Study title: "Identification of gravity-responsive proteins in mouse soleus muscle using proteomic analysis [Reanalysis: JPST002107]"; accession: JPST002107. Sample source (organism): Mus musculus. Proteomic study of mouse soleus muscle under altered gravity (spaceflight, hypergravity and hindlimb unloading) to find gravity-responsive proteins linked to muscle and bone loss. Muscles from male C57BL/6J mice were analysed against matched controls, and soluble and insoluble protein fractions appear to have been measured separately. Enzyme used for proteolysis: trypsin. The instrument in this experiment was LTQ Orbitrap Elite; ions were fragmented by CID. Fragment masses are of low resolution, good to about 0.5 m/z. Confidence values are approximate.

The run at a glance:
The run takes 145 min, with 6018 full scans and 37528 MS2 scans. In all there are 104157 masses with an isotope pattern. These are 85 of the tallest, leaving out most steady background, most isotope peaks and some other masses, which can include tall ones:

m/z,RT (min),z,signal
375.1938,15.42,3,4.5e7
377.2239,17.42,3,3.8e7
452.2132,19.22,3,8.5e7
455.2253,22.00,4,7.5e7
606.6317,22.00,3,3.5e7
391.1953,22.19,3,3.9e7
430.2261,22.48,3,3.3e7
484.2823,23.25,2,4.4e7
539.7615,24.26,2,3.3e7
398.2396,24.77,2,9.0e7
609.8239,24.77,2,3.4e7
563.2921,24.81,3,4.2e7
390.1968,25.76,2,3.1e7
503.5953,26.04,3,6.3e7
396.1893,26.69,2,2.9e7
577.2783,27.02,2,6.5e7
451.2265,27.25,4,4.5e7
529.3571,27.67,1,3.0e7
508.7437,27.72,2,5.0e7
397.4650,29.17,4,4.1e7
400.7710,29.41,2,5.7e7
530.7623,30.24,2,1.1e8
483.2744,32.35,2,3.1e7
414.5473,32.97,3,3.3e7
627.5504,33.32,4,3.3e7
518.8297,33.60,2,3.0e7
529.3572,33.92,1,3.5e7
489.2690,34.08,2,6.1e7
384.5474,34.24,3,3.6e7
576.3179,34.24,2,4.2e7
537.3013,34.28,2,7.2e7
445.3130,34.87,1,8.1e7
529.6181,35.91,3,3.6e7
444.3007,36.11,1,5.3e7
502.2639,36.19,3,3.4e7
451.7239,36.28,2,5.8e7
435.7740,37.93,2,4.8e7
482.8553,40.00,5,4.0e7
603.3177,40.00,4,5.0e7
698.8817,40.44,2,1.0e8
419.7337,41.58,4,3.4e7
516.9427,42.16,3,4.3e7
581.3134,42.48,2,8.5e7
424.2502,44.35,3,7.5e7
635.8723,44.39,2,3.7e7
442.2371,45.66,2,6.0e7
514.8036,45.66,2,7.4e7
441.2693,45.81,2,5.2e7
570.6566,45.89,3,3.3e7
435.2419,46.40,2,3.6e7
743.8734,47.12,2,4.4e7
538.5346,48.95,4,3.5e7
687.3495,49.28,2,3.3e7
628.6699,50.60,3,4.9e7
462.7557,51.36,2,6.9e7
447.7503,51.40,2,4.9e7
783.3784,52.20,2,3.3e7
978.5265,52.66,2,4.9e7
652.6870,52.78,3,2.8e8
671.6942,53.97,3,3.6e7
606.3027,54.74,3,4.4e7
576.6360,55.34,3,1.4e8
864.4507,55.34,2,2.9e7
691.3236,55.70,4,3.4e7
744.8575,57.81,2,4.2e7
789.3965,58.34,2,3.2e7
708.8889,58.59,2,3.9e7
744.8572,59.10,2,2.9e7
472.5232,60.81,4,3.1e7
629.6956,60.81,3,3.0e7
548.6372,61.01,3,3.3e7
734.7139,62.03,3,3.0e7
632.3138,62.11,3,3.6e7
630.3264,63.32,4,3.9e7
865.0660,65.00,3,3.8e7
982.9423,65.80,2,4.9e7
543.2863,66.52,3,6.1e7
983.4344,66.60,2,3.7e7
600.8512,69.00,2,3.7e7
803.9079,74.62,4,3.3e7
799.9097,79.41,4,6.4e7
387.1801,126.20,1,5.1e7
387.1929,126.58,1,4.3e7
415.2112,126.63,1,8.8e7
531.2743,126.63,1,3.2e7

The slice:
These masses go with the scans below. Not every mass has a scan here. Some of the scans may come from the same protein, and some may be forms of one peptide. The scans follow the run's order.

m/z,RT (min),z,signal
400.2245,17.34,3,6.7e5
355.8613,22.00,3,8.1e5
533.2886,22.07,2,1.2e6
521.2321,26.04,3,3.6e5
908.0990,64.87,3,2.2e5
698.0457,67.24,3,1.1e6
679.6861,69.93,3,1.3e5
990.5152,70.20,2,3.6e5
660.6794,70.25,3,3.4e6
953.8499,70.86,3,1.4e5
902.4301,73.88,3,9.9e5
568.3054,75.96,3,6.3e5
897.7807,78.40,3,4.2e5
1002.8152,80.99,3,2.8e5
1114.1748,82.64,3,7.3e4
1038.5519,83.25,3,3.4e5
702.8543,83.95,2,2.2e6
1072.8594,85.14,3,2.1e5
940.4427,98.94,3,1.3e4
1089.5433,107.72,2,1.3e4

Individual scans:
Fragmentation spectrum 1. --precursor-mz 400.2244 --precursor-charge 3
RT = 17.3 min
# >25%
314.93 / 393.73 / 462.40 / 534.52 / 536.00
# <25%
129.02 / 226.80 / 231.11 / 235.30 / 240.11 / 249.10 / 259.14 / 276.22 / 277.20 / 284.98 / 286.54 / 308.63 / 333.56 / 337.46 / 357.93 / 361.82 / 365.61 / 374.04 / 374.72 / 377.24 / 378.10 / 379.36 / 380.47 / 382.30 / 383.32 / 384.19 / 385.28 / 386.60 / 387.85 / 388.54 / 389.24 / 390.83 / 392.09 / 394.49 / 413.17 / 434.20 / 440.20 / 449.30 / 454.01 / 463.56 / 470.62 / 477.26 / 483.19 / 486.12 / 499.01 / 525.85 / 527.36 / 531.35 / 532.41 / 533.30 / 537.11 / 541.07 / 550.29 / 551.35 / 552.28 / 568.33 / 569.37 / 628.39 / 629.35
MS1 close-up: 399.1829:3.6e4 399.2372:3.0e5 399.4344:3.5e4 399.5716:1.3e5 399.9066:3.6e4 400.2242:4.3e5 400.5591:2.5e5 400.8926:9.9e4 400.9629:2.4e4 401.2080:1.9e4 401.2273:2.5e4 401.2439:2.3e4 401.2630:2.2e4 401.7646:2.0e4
Possible peptides:
- QLSTLSRHEK - very weak, 35%
- KFHPRPNFR - very weak, 35%
- anything else - very weak, 30%
The fragments do not clearly separate these candidates.
Source protein: Zinc finger protein 715 (Zfp715, G3X9T1), if the peptide is right
Fragment ions (best match): [(129.02, "y1-H2O"), (276.22, "y2"), (308.63, "b8+++"), (393.73, "b7++"), (462.40, "b8++"), (536.00, "y9++"), (551.35, "y4-H2O"), (552.28, "y4-H2O 13C")]

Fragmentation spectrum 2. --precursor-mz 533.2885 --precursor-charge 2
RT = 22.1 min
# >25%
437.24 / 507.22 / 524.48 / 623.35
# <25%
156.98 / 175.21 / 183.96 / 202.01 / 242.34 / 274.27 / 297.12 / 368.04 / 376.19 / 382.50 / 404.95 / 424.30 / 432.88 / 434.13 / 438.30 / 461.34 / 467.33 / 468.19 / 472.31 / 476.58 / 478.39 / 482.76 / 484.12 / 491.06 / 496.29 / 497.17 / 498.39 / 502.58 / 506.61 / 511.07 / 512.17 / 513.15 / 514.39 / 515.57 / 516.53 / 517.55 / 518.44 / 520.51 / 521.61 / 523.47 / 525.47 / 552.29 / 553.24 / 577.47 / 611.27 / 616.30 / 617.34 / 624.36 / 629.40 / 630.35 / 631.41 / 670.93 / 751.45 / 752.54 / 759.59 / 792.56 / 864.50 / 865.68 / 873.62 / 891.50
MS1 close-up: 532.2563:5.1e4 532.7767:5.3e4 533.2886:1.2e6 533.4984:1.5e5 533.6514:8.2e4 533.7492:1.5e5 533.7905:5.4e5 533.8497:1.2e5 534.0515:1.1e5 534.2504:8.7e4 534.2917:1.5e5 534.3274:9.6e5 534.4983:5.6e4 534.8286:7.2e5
Possible peptides:
- (cam)-GSLKADYVR - strong, 85%
- anything else - very weak, 15%
Source protein: Myosin regulatory light chain 2, ventricular/cardiac muscle isoform (Myl2, P51667)
Fragment ions: [(175.21, "y1"), (202.01, "b2"), (274.27, "y2"), (297.12, "b3-H2O"), (432.88, "y7++"), (437.24, "y3"), (438.30, "y3 13C"), (476.58, "y8++"), (496.29, "b5-H2O"), (514.39, "b5"), (524.48, "precursor-H2O++"), (552.29, "y4"), (553.24, "y4 13C"), (623.35, "y5"), (624.36, "y5 13C"), (629.40, "b6"), (630.35, "b6 13C"), (751.45, "y6"), (752.54, "y6 13C"), (864.50, "y7"), (865.68, "y7 13C"), (891.50, "b8")]

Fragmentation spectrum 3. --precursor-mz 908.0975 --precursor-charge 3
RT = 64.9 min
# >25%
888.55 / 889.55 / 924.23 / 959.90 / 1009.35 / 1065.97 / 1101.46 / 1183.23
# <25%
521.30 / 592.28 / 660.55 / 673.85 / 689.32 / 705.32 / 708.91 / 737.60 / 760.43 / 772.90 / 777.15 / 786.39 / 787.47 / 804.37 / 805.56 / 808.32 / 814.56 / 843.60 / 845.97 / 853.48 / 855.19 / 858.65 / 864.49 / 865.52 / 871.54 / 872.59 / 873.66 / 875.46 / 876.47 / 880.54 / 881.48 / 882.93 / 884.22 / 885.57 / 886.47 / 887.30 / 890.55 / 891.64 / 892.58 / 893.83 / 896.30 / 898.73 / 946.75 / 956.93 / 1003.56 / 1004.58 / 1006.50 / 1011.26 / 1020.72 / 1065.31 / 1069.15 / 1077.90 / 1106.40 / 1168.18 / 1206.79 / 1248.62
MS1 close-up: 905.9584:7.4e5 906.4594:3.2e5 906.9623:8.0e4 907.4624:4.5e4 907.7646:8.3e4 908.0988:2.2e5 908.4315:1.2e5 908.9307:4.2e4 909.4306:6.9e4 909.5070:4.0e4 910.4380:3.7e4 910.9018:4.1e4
Possible peptides:
- DGGQYALVAAC(cam)AAGGQGHAM(ox)IVEAYPK as its M+1 isotope - moderate, 75%
- DGGQYALVAAC(cam)AAGGQ(deam)GHAM(ox)IVEAYPK - very weak, 10%
- anything else - very weak, 15%
Either deamidation, or the instrument picked a heavier isotope.
Source protein: Trifunctional enzyme subunit beta, mitochondrial (Hadhb, Q99JY0)
Fragment ions (best match): [(521.30, "b5"), (592.28, "b6"), (705.32, "b7"), (708.91, "y13++"), (737.60, "y14++"), (772.90, "y15++"), (786.39, "b8-H2O"), (804.37, "b8"), (805.56, "b8 13C"), (875.46, "b9"), (876.47, "b9 13C"), (888.55, "y17++"), (924.23, "y18++"), (959.90, "y19++"), (1009.35, "y20++"), (1065.97, "y21++"), (1101.46, "y22++"), (1106.40, "b11"), (1248.62, "b13")]

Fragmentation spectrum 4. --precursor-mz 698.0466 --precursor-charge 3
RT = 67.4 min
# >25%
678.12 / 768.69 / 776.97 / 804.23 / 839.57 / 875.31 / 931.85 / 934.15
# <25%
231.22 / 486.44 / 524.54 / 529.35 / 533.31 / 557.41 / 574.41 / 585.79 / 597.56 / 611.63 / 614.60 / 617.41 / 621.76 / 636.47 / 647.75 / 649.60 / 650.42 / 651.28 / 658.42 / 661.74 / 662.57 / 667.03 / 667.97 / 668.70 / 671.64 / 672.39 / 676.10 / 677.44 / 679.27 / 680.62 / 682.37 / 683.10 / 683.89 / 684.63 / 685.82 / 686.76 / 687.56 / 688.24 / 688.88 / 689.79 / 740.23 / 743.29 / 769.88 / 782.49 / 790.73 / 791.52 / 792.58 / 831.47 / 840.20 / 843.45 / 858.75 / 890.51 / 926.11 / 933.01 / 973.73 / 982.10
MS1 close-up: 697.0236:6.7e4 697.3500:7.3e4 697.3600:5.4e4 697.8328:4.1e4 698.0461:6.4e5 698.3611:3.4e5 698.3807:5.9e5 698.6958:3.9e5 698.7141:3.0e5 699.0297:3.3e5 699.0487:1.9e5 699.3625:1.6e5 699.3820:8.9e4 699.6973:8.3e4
Possible peptides:
- MVLAAAGGVEHQQLLDLAQK - very strong, 99%
Source protein: Cytochrome b-c1 complex subunit 1, mitochondrial (Uqcrc1, Q9CZ13)
Fragment ions: [(231.22, "b2"), (486.44, "b5"), (574.41, "y5"), (614.60, "b7"), (621.76, "y18+++"), (740.23, "y13++"), (768.69, "y14++"), (804.23, "y15++"), (839.57, "y16++"), (875.31, "y17++"), (931.85, "y18++"), (973.73, "b19++")]

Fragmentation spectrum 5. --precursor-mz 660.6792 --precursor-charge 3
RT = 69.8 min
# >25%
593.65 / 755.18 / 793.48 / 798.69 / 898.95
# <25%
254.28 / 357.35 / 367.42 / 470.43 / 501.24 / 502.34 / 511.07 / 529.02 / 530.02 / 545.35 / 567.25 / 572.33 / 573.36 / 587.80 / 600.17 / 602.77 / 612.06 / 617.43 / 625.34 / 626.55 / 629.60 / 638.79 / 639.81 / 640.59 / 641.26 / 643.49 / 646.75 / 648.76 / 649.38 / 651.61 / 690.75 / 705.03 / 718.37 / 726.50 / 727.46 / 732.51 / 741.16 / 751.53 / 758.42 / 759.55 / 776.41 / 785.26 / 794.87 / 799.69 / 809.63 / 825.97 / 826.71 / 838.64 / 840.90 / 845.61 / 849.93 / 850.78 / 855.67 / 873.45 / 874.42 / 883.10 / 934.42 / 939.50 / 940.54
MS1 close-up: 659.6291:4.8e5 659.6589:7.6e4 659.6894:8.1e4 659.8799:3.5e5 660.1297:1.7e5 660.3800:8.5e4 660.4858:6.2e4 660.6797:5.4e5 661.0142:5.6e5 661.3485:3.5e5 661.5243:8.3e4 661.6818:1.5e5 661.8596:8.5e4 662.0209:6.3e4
Possible peptides:
- LASLSEKPPAIDWAYYR - very strong, 99%
Source protein: ATP synthase peripheral stalk subunit d, mitochondrial (Atp5pd, Q9DCX2)
Fragment ions: [(501.24, "y3"), (502.34, "y3 13C"), (572.33, "y4"), (573.36, "y4 13C"), (612.06, "b12++"), (626.55, "y10++"), (690.75, "y11++"), (705.03, "b13++"), (755.18, "y12++"), (758.42, "y5"), (759.55, "y5 13C"), (798.69, "y13++"), (873.45, "y6"), (874.42, "y6 13C"), (898.95, "y15++"), (934.42, "y16++")]

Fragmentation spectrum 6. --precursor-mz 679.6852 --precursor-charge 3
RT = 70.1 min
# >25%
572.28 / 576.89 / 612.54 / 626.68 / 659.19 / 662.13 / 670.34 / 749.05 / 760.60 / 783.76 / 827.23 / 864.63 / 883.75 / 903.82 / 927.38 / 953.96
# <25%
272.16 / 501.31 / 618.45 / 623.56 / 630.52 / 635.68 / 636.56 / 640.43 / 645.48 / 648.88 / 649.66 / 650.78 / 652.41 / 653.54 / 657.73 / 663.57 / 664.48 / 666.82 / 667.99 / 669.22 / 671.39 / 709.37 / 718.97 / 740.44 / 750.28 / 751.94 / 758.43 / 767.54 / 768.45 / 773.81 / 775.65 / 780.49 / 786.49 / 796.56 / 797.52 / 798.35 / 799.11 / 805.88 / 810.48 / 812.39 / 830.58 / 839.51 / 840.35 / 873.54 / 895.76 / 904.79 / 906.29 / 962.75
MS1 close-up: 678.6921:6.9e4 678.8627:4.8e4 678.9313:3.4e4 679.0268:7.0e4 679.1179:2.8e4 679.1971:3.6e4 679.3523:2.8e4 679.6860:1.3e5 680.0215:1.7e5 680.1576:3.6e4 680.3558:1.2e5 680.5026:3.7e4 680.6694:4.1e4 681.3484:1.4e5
Compared with scan 5, this peptide measures about 57.02 Da heavier. The peaks in common include scan 5's y3, y4, y5, y6 and y10++. Moved by the same mass, divided by the ion's charge: scan 5's b12++ to 640.43, y11++ to 718.97, y12++ to 783.76, y13++ to 827.23, y15++ to 927.38.
Possible peptides:
- LASLSEK(cam)PPAIDWAYYR - strong, 85%
- anything else - very weak, 15%
Source protein: ATP synthase peripheral stalk subunit d, mitochondrial (Atp5pd, Q9DCX2)
Fragment ions: [(272.16, "b3"), (501.31, "y3"), (572.28, "y4"), (626.68, "y10++"), (640.43, "b12++"), (718.97, "y11++"), (740.44, "y5-H2O"), (758.43, "y5"), (783.76, "y12++"), (786.49, "b7"), (827.23, "y13++"), (873.54, "y6"), (883.75, "y14++ or b8"), (927.38, "y15++"), (962.75, "y16++")]

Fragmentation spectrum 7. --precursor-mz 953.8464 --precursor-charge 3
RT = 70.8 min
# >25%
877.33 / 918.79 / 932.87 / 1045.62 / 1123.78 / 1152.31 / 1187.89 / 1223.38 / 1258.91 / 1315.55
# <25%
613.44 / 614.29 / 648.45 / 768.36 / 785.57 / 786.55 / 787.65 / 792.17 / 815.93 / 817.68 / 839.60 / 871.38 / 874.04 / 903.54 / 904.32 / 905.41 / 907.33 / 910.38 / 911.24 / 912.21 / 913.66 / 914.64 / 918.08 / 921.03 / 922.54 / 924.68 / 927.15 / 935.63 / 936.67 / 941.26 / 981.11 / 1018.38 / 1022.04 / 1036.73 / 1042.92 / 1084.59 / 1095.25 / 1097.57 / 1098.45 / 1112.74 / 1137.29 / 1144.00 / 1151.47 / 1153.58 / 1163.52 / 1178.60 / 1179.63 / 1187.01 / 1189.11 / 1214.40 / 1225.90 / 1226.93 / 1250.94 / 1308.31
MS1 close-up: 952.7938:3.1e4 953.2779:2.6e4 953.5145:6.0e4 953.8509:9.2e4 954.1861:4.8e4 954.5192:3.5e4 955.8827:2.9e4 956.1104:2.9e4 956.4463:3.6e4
Possible peptides:
- MVLAAAGGVEHQ(deam)QLLDLAQKHLSSVSR - weak, 40%
- MVLAAAGGVEHQQ(deam)LLDLAQKHLSSVSR - weak, 40%
- MVLAAAGGVEHQQLLDLAQ(deam)KHLSSVSR - very weak, 15%
Localization is not certain.
Source protein: Cytochrome b-c1 complex subunit 1, mitochondrial (Uqcrc1, Q9CZ13)
Fragment ions (best match): [(648.45, "y6"), (785.57, "y7"), (786.55, "y7 13C"), (792.17, "y22+++"), (815.93, "y23+++"), (877.33, "y25+++"), (910.38, "y26+++ or b18++"), (913.66, "y8"), (914.64, "y8 13C"), (981.11, "y17++"), (1045.62, "y18++"), (1095.25, "y19++"), (1112.74, "y10"), (1123.78, "y20++"), (1152.31, "y21++"), (1187.89, "y22++"), (1223.38, "y23++"), (1258.91, "y24++"), (1315.55, "y25++")]

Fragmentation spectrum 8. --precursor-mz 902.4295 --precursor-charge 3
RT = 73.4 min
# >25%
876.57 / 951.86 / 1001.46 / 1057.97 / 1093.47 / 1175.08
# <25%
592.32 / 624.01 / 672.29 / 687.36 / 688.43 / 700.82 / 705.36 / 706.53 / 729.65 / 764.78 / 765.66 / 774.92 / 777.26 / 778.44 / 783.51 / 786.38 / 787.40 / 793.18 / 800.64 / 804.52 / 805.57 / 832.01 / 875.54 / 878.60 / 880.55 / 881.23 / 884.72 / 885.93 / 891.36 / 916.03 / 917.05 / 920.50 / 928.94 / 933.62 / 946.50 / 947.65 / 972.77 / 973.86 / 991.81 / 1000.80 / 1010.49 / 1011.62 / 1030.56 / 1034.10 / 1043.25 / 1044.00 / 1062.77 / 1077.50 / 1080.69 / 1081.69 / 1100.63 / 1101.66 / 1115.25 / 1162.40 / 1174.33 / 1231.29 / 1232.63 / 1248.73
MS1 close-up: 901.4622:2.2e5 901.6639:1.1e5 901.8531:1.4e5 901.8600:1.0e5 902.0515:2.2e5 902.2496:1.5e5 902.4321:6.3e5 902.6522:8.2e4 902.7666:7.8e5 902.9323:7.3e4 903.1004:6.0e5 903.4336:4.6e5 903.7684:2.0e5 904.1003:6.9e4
Possible peptides:
- DGGQYALVAAC(cam)AAGGQGHAMIVEAYPK - very strong, 99%
Source protein: Trifunctional enzyme subunit beta, mitochondrial (Hadhb, Q99JY0)
Fragment ions: [(592.32, "b6"), (705.36, "b7"), (729.65, "y14++"), (800.64, "y16++"), (804.52, "b8"), (805.57, "b8 13C"), (875.54, "b9"), (880.55, "y17++"), (916.03, "y18++"), (946.50, "b10"), (951.86, "y19++"), (1000.80, "b21++"), (1001.46, "y20++"), (1057.97, "y21++"), (1093.47, "y22++"), (1248.73, "b13")]

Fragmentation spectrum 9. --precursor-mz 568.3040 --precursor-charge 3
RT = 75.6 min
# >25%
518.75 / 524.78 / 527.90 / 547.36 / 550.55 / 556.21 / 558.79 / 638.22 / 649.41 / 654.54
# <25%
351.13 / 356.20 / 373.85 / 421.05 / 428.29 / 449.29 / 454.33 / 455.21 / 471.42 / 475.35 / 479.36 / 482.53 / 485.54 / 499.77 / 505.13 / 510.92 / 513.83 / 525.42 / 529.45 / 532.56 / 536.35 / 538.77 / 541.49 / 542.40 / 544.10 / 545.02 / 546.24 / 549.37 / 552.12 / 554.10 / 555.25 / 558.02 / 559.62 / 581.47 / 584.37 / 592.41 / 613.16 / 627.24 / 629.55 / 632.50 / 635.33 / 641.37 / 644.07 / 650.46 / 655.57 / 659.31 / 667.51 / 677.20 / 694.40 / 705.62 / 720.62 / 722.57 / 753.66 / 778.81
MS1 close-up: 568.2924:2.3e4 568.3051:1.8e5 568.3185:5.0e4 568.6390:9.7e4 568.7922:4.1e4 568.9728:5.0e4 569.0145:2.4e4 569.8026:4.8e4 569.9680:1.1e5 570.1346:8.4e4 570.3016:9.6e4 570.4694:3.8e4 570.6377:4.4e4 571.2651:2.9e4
Possible peptides: none found

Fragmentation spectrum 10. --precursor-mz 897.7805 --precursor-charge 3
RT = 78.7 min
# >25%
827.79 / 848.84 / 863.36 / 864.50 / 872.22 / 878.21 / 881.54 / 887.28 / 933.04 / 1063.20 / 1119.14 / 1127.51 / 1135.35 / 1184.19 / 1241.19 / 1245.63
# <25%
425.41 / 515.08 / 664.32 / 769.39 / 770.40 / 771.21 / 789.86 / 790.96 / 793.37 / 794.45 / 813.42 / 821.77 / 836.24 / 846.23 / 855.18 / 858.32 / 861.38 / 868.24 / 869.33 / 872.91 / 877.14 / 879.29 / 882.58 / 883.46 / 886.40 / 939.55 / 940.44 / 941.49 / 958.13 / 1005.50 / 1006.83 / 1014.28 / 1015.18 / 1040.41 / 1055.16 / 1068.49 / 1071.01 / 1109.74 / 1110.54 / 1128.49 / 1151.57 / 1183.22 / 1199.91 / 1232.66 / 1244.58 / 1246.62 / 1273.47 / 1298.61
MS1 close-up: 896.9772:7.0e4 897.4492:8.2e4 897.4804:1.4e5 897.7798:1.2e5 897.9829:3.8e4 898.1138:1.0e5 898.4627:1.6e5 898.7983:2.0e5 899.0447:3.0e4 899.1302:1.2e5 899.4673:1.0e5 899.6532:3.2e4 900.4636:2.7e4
Possible peptides:
- KRIEGGSSNVFSMFEQTQ(deam)IQEFK - weak, 60%
- anything else - weak, 40%
Source protein: Myosin regulatory light chain 2, ventricular/cardiac muscle isoform (Myl2, P51667), if the peptide is right
Fragment ions: [(664.32, "y5"), (771.21, "b14++"), (793.37, "y6"), (794.45, "y6 13C"), (1005.50, "y8-NH3 or b18-H2O++"), (1071.01, "b19++"), (1135.35, "b20++"), (1151.57, "y9"), (1199.91, "b21++"), (1298.61, "y10")]

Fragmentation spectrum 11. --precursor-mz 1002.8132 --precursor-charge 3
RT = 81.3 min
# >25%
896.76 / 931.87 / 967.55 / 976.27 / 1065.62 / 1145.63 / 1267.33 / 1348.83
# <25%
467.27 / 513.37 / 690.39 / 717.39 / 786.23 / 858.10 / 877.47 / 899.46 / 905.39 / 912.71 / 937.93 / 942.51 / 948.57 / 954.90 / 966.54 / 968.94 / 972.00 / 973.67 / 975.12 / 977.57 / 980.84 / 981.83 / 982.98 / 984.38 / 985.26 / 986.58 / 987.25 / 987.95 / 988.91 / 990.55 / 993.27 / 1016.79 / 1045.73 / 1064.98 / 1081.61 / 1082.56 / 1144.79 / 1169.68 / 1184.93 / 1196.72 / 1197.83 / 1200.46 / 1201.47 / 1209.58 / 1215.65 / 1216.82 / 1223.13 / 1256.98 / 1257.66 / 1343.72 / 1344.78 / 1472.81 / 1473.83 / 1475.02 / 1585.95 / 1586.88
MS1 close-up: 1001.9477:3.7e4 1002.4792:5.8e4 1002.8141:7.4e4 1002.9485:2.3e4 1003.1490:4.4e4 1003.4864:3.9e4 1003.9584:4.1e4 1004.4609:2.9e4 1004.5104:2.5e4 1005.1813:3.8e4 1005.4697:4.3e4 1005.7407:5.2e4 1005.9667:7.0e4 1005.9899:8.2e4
Possible peptides:
- YFYDQC(cam)PAVAGYGPIEQ(deam)LPDYNRIR - weak, 55%
- YFYDQC(cam)PAVAGYGPIEQLPDYN(deam)RIR - very weak, 20%
- anything else - very weak, 25%
Localization is not certain.
Source protein: Cytochrome b-c1 complex subunit 1, mitochondrial (Uqcrc1, Q9CZ13), if the peptide is right
Fragment ions (best match): [(467.27, "y7++"), (717.39, "b5"), (786.23, "y13++ or b14-H2O++"), (877.47, "b6"), (896.76, "y15++"), (899.46, "y23+++"), (931.87, "y16++"), (948.57, "y24+++"), (972.00, "b17-H2O++"), (980.84, "b17++"), (1065.62, "y19++"), (1145.63, "y20++"), (1209.58, "y21++"), (1215.65, "b10"), (1267.33, "y22++"), (1348.83, "y23++")]

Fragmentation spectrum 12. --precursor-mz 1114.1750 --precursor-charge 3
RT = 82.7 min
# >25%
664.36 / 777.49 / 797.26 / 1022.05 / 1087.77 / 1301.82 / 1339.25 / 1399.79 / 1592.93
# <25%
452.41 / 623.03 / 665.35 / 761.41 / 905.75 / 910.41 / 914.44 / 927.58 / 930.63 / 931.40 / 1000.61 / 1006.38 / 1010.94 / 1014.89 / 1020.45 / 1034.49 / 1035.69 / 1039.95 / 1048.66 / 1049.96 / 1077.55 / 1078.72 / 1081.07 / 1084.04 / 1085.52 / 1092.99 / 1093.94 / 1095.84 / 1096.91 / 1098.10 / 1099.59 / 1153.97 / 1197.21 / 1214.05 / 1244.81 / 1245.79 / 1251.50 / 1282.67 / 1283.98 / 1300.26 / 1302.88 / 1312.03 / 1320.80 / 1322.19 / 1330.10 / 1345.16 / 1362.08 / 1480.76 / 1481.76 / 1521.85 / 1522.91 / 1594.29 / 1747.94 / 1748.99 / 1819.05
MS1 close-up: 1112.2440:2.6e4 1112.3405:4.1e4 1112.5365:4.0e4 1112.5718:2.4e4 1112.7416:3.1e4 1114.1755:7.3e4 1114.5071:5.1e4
Possible peptides:
- DIC(cam)SKYFYDQ(deam)C(cam)PAVAGYGPIEQLPDYNR - weak, 60%
- DIC(cam)SKYFYDQC(cam)PAVAGYGPIEQLPDYNR as its M+1 isotope - very weak, 10%
- anything else - very weak, 30%
Either deamidation, or the instrument picked a heavier isotope.
Source protein: Cytochrome b-c1 complex subunit 1, mitochondrial (Uqcrc1, Q9CZ13), if the peptide is right
Fragment ions (best match): [(452.41, "y3"), (623.03, "y10++"), (664.36, "y5"), (665.35, "y5 13C"), (777.49, "y6"), (797.26, "y14++"), (905.75, "y7"), (910.41, "b15++"), (914.44, "b7"), (1010.94, "y18++"), (1020.45, "b17++"), (1034.49, "y8"), (1077.55, "b8"), (1153.97, "b20++"), (1214.05, "y21++"), (1244.81, "y10"), (1245.79, "y10 13C"), (1282.67, "b22++"), (1301.82, "y11"), (1302.88, "y11 13C"), (1339.25, "b23++"), (1521.85, "y13"), (1522.91, "y13 13C"), (1592.93, "y14")]

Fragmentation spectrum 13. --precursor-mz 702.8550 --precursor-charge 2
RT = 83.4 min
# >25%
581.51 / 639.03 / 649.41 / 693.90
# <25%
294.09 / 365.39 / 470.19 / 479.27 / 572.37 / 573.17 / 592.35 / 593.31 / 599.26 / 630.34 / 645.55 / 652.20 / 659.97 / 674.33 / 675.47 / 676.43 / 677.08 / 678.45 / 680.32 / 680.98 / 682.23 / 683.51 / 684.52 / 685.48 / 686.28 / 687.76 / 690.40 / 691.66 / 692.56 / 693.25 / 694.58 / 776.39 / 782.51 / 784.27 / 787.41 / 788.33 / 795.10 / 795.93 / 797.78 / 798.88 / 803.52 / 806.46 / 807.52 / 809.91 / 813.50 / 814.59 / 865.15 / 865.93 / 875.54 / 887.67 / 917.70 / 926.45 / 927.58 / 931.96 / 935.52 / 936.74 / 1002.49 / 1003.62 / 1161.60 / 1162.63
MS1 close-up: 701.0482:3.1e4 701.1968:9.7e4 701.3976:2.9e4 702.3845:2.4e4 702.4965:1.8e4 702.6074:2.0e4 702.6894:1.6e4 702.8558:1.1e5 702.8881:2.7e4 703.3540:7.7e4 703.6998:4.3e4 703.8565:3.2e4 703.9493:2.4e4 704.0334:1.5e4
Possible peptides:
- GADPEETILNAFK - very strong, 99%
Source protein: Myosin regulatory light chain 2, ventricular/cardiac muscle isoform (Myl2, P51667)
Fragment ions: [(294.09, "y2"), (470.19, "b5"), (479.27, "y4"), (572.37, "y10-H2O++"), (581.51, "y10++"), (592.35, "y5"), (593.31, "y5 13C"), (599.26, "b6"), (639.03, "y11++"), (674.33, "y12++"), (682.23, "b7-H2O"), (693.90, "precursor-H2O++"), (806.46, "y7"), (807.52, "y7 13C"), (813.50, "b8"), (814.59, "b8 13C"), (926.45, "b9"), (927.58, "b9 13C"), (935.52, "y8"), (1161.60, "y10"), (1162.63, "y10 13C")]

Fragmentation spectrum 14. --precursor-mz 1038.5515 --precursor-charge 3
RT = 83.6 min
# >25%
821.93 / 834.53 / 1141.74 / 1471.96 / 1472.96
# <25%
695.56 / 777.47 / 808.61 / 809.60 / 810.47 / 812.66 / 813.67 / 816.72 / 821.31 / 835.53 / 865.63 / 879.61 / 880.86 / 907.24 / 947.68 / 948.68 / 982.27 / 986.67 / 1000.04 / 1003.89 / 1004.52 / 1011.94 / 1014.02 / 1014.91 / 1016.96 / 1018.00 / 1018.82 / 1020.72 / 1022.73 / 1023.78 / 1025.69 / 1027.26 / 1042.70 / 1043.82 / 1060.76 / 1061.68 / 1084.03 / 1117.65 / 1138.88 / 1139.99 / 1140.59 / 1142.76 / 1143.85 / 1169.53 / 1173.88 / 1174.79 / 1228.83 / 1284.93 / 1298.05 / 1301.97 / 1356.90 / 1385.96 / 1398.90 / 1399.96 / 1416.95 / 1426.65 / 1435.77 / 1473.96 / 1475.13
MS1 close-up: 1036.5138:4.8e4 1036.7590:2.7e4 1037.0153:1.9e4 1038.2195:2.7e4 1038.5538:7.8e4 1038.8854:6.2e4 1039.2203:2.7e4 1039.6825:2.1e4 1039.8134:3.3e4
Possible peptides:
- AYLRDFIYVSQDPKDQLLLGPTYATPK as its M+1 isotope - weak, 60%
- AYLRDFIYVSQDPKDQ(deam)LLLGPTYATPK - very weak, 15%
- AYLRDFIYVSQ(deam)DPKDQLLLGPTYATPK - very weak, 5%
- anything else - very weak, 20%
Source protein: Trifunctional enzyme subunit beta, mitochondrial (Hadhb, Q99JY0), if the peptide is right
Fragment ions (best match): [(777.47, "y7"), (821.93, "y15++"), (834.53, "y8"), (835.53, "y8 13C"), (879.61, "b7"), (947.68, "y9"), (948.68, "y9 13C"), (986.67, "y18++"), (1025.69, "b8-NH3"), (1042.70, "b8"), (1060.76, "y10"), (1061.68, "y10 13C"), (1117.65, "y20++"), (1140.59, "b19++"), (1141.74, "b9"), (1142.76, "b9 13C"), (1173.88, "y11"), (1228.83, "b10"), (1284.93, "y12-NH3"), (1301.97, "y12"), (1356.90, "b11"), (1398.90, "y13-H2O"), (1399.96, "y13-H2O 13C"), (1416.95, "y13"), (1471.96, "b12"), (1472.96, "b12 13C")]

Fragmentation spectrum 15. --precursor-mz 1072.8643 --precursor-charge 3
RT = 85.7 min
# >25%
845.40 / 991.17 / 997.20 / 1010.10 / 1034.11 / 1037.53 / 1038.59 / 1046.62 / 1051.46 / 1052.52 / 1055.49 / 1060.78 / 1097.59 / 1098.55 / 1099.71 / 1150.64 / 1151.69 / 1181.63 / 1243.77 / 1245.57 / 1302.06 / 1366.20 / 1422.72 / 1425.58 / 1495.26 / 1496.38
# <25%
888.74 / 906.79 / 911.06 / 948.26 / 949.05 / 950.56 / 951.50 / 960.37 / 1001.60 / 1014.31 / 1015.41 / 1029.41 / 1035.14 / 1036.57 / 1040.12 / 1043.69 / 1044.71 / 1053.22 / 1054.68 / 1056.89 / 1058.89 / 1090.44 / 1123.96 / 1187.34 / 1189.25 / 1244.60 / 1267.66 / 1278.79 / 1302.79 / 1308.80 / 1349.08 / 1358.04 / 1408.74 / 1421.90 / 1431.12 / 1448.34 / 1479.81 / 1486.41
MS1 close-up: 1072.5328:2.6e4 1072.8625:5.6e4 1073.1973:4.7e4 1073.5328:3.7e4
Possible peptides:
- VQEQELKYEFEQ(deam)GLSEKLSEQELEFR - weak, 55%
- VQEQ(deam)ELKYEFEQGLSEKLSEQELEFR - very weak, 10%
- VQEQELKYEFEQGLSEKLSEQELEFR as its M+1 isotope - very weak, 10%
- anything else - very weak, 25%
Source protein: MICOS complex subunit Mic60 (Immt, Q8CAQ8), if the peptide is right
Fragment ions (best match): [(950.56, "y7"), (1034.11, "b17++"), (1037.53, "y8"), (1038.59, "y8 13C"), (1090.44, "b18++"), (1150.64, "y9"), (1151.69, "y9 13C"), (1181.63, "y19++"), (1245.57, "y20++"), (1278.79, "y10"), (1302.06, "y21++"), (1448.34, "b24++"), (1495.26, "y24++")]

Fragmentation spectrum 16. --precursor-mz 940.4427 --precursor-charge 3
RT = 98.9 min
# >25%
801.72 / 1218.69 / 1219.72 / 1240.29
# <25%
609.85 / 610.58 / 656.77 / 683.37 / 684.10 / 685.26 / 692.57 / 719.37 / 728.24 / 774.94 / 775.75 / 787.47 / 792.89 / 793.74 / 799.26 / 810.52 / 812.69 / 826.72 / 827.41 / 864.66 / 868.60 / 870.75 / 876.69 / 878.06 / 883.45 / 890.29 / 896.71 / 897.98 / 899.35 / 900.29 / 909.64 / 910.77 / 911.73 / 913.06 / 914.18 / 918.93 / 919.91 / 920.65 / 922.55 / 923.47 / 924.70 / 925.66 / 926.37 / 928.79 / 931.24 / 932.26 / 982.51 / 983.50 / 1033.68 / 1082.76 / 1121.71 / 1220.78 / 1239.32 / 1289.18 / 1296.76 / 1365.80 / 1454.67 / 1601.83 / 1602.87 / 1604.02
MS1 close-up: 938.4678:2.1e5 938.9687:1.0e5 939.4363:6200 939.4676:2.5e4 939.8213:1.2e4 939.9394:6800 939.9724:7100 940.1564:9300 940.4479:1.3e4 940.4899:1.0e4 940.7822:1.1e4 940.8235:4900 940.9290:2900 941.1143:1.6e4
Possible peptides:
- (cam)-FSKEEIDQMFAAFPPDVTGNLDYK - very weak, 15%
- FSK(cam)EEIDQMFAAFPPDVTGNLDYK - very weak, 10%
- FSKEEIDQM(cam)FAAFPPDVTGNLDYK - very weak, 5%
- anything else - moderate, 70%
Localization is not certain.
Source protein: Myosin regulatory light chain 2, ventricular/cardiac muscle isoform (Myl2, P51667), if the peptide is right
Fragment ions (best match): [(609.85, "y11++"), (692.57, "b11++"), (728.24, "b12++"), (801.72, "b13++"), (810.52, "y7"), (909.64, "y8"), (1121.71, "y10"), (1218.69, "y11"), (1219.72, "y11 13C"), (1454.67, "b12"), (1601.83, "b13"), (1602.87, "b13 13C")]

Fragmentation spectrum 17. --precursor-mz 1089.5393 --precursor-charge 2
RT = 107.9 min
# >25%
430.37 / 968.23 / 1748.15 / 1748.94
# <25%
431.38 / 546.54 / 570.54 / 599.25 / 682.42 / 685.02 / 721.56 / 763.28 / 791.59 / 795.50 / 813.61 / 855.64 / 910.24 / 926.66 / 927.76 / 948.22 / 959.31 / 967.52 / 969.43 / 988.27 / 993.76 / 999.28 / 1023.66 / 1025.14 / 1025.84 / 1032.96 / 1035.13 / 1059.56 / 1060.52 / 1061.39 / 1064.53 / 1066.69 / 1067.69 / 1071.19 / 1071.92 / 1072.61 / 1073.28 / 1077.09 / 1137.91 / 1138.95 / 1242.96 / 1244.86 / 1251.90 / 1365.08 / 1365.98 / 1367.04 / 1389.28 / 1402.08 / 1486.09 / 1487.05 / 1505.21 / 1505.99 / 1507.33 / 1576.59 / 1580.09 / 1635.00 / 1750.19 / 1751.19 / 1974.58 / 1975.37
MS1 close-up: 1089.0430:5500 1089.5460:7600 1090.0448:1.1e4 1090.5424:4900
Possible peptides:
- GADPEETILN(deam)AFKVFDPEGK - weak, 45%
- GADPEETILNAFKVFDPEGK as its M+1 isotope - very weak, 35%
- anything else - very weak, 20%
Either deamidation, or the instrument picked a heavier isotope.
Source protein: Myosin regulatory light chain 2, ventricular/cardiac muscle isoform (Myl2, P51667), if the peptide is right
Fragment ions (best match): [(430.37, "y4"), (431.38, "y4 13C"), (682.42, "b7-H2O"), (791.59, "y7"), (795.50, "b8-H2O"), (813.61, "b8"), (926.66, "b9"), (927.76, "b9 13C"), (959.31, "y17-H2O++"), (968.23, "y17++"), (988.27, "b18++"), (1023.66, "b10-H2O"), (1025.84, "y18++"), (1066.69, "y9"), (1137.91, "y10"), (1138.95, "y10 13C"), (1365.98, "y12"), (1367.04, "y12 13C"), (1487.05, "b14"), (1580.09, "y14"), (1748.94, "b16")]

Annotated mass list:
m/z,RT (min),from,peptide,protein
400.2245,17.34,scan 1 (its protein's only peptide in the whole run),QLSTLSRHEK (only a guess),"Zfp715, if the peptide is right (rests on one peptide)"
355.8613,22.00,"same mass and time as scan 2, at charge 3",(cam)-GSLKADYVR,Myl2
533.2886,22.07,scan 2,(cam)-GSLKADYVR,Myl2
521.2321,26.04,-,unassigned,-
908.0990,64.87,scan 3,DGGQYALVAAC(cam)AAGGQGHAM(ox)IVEAYPK as its M+1 isotope (uncertain),Hadhb
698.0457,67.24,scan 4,MVLAAAGGVEHQQLLDLAQK,Uqcrc1
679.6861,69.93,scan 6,LASLSEK(cam)PPAIDWAYYR,Atp5pd
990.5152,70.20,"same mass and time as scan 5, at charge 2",LASLSEKPPAIDWAYYR,Atp5pd
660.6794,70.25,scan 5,LASLSEKPPAIDWAYYR,Atp5pd
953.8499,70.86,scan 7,MVLAAAGGVEHQ(deam)QLLDLAQKHLSSVSR (site uncertain),Uqcrc1
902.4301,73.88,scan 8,DGGQYALVAAC(cam)AAGGQGHAMIVEAYPK,Hadhb
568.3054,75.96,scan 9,unassigned,-
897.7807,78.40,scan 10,KRIEGGSSNVFSMFEQTQ(deam)IQEFK (uncertain),"Myl2, if the peptide is right"
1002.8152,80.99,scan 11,YFYDQC(cam)PAVAGYGPIEQ(deam)LPDYNRIR (uncertain),"Uqcrc1, if the peptide is right"
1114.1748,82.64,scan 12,DIC(cam)SKYFYDQ(deam)C(cam)PAVAGYGPIEQLPDYNR (uncertain),"Uqcrc1, if the peptide is right"
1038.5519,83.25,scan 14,AYLRDFIYVSQDPKDQLLLGPTYATPK as its M+1 isotope (uncertain),"Hadhb, if the peptide is right"
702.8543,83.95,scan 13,GADPEETILNAFK,Myl2
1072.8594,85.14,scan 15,VQEQELKYEFEQ(deam)GLSEKLSEQELEFR (uncertain),"Immt, if the peptide is right"
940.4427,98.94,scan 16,(cam)-FSKEEIDQMFAAFPPDVTGNLDYK (only a guess),"Myl2, if the peptide is right"
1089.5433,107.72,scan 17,GADPEETILN(deam)AFKVFDPEGK (only a guess),"Myl2, if the peptide is right"

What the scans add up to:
- Scans 2 and 13: 2 peptides of Myosin regulatory light chain 2, ventricular/cardiac muscle isoform (Myl2, P51667). These scans cover residues 92-104 and 112-120 of its 166 residues. Scans 10, 16 and 17 may belong here too.
- Scans 4 and 7: 2 peptides of Cytochrome b-c1 complex subunit 1, mitochondrial (Uqcrc1, Q9CZ13). These scans cover residues 229-255 of its 480 residues. Scans 11 and 12 may belong here too.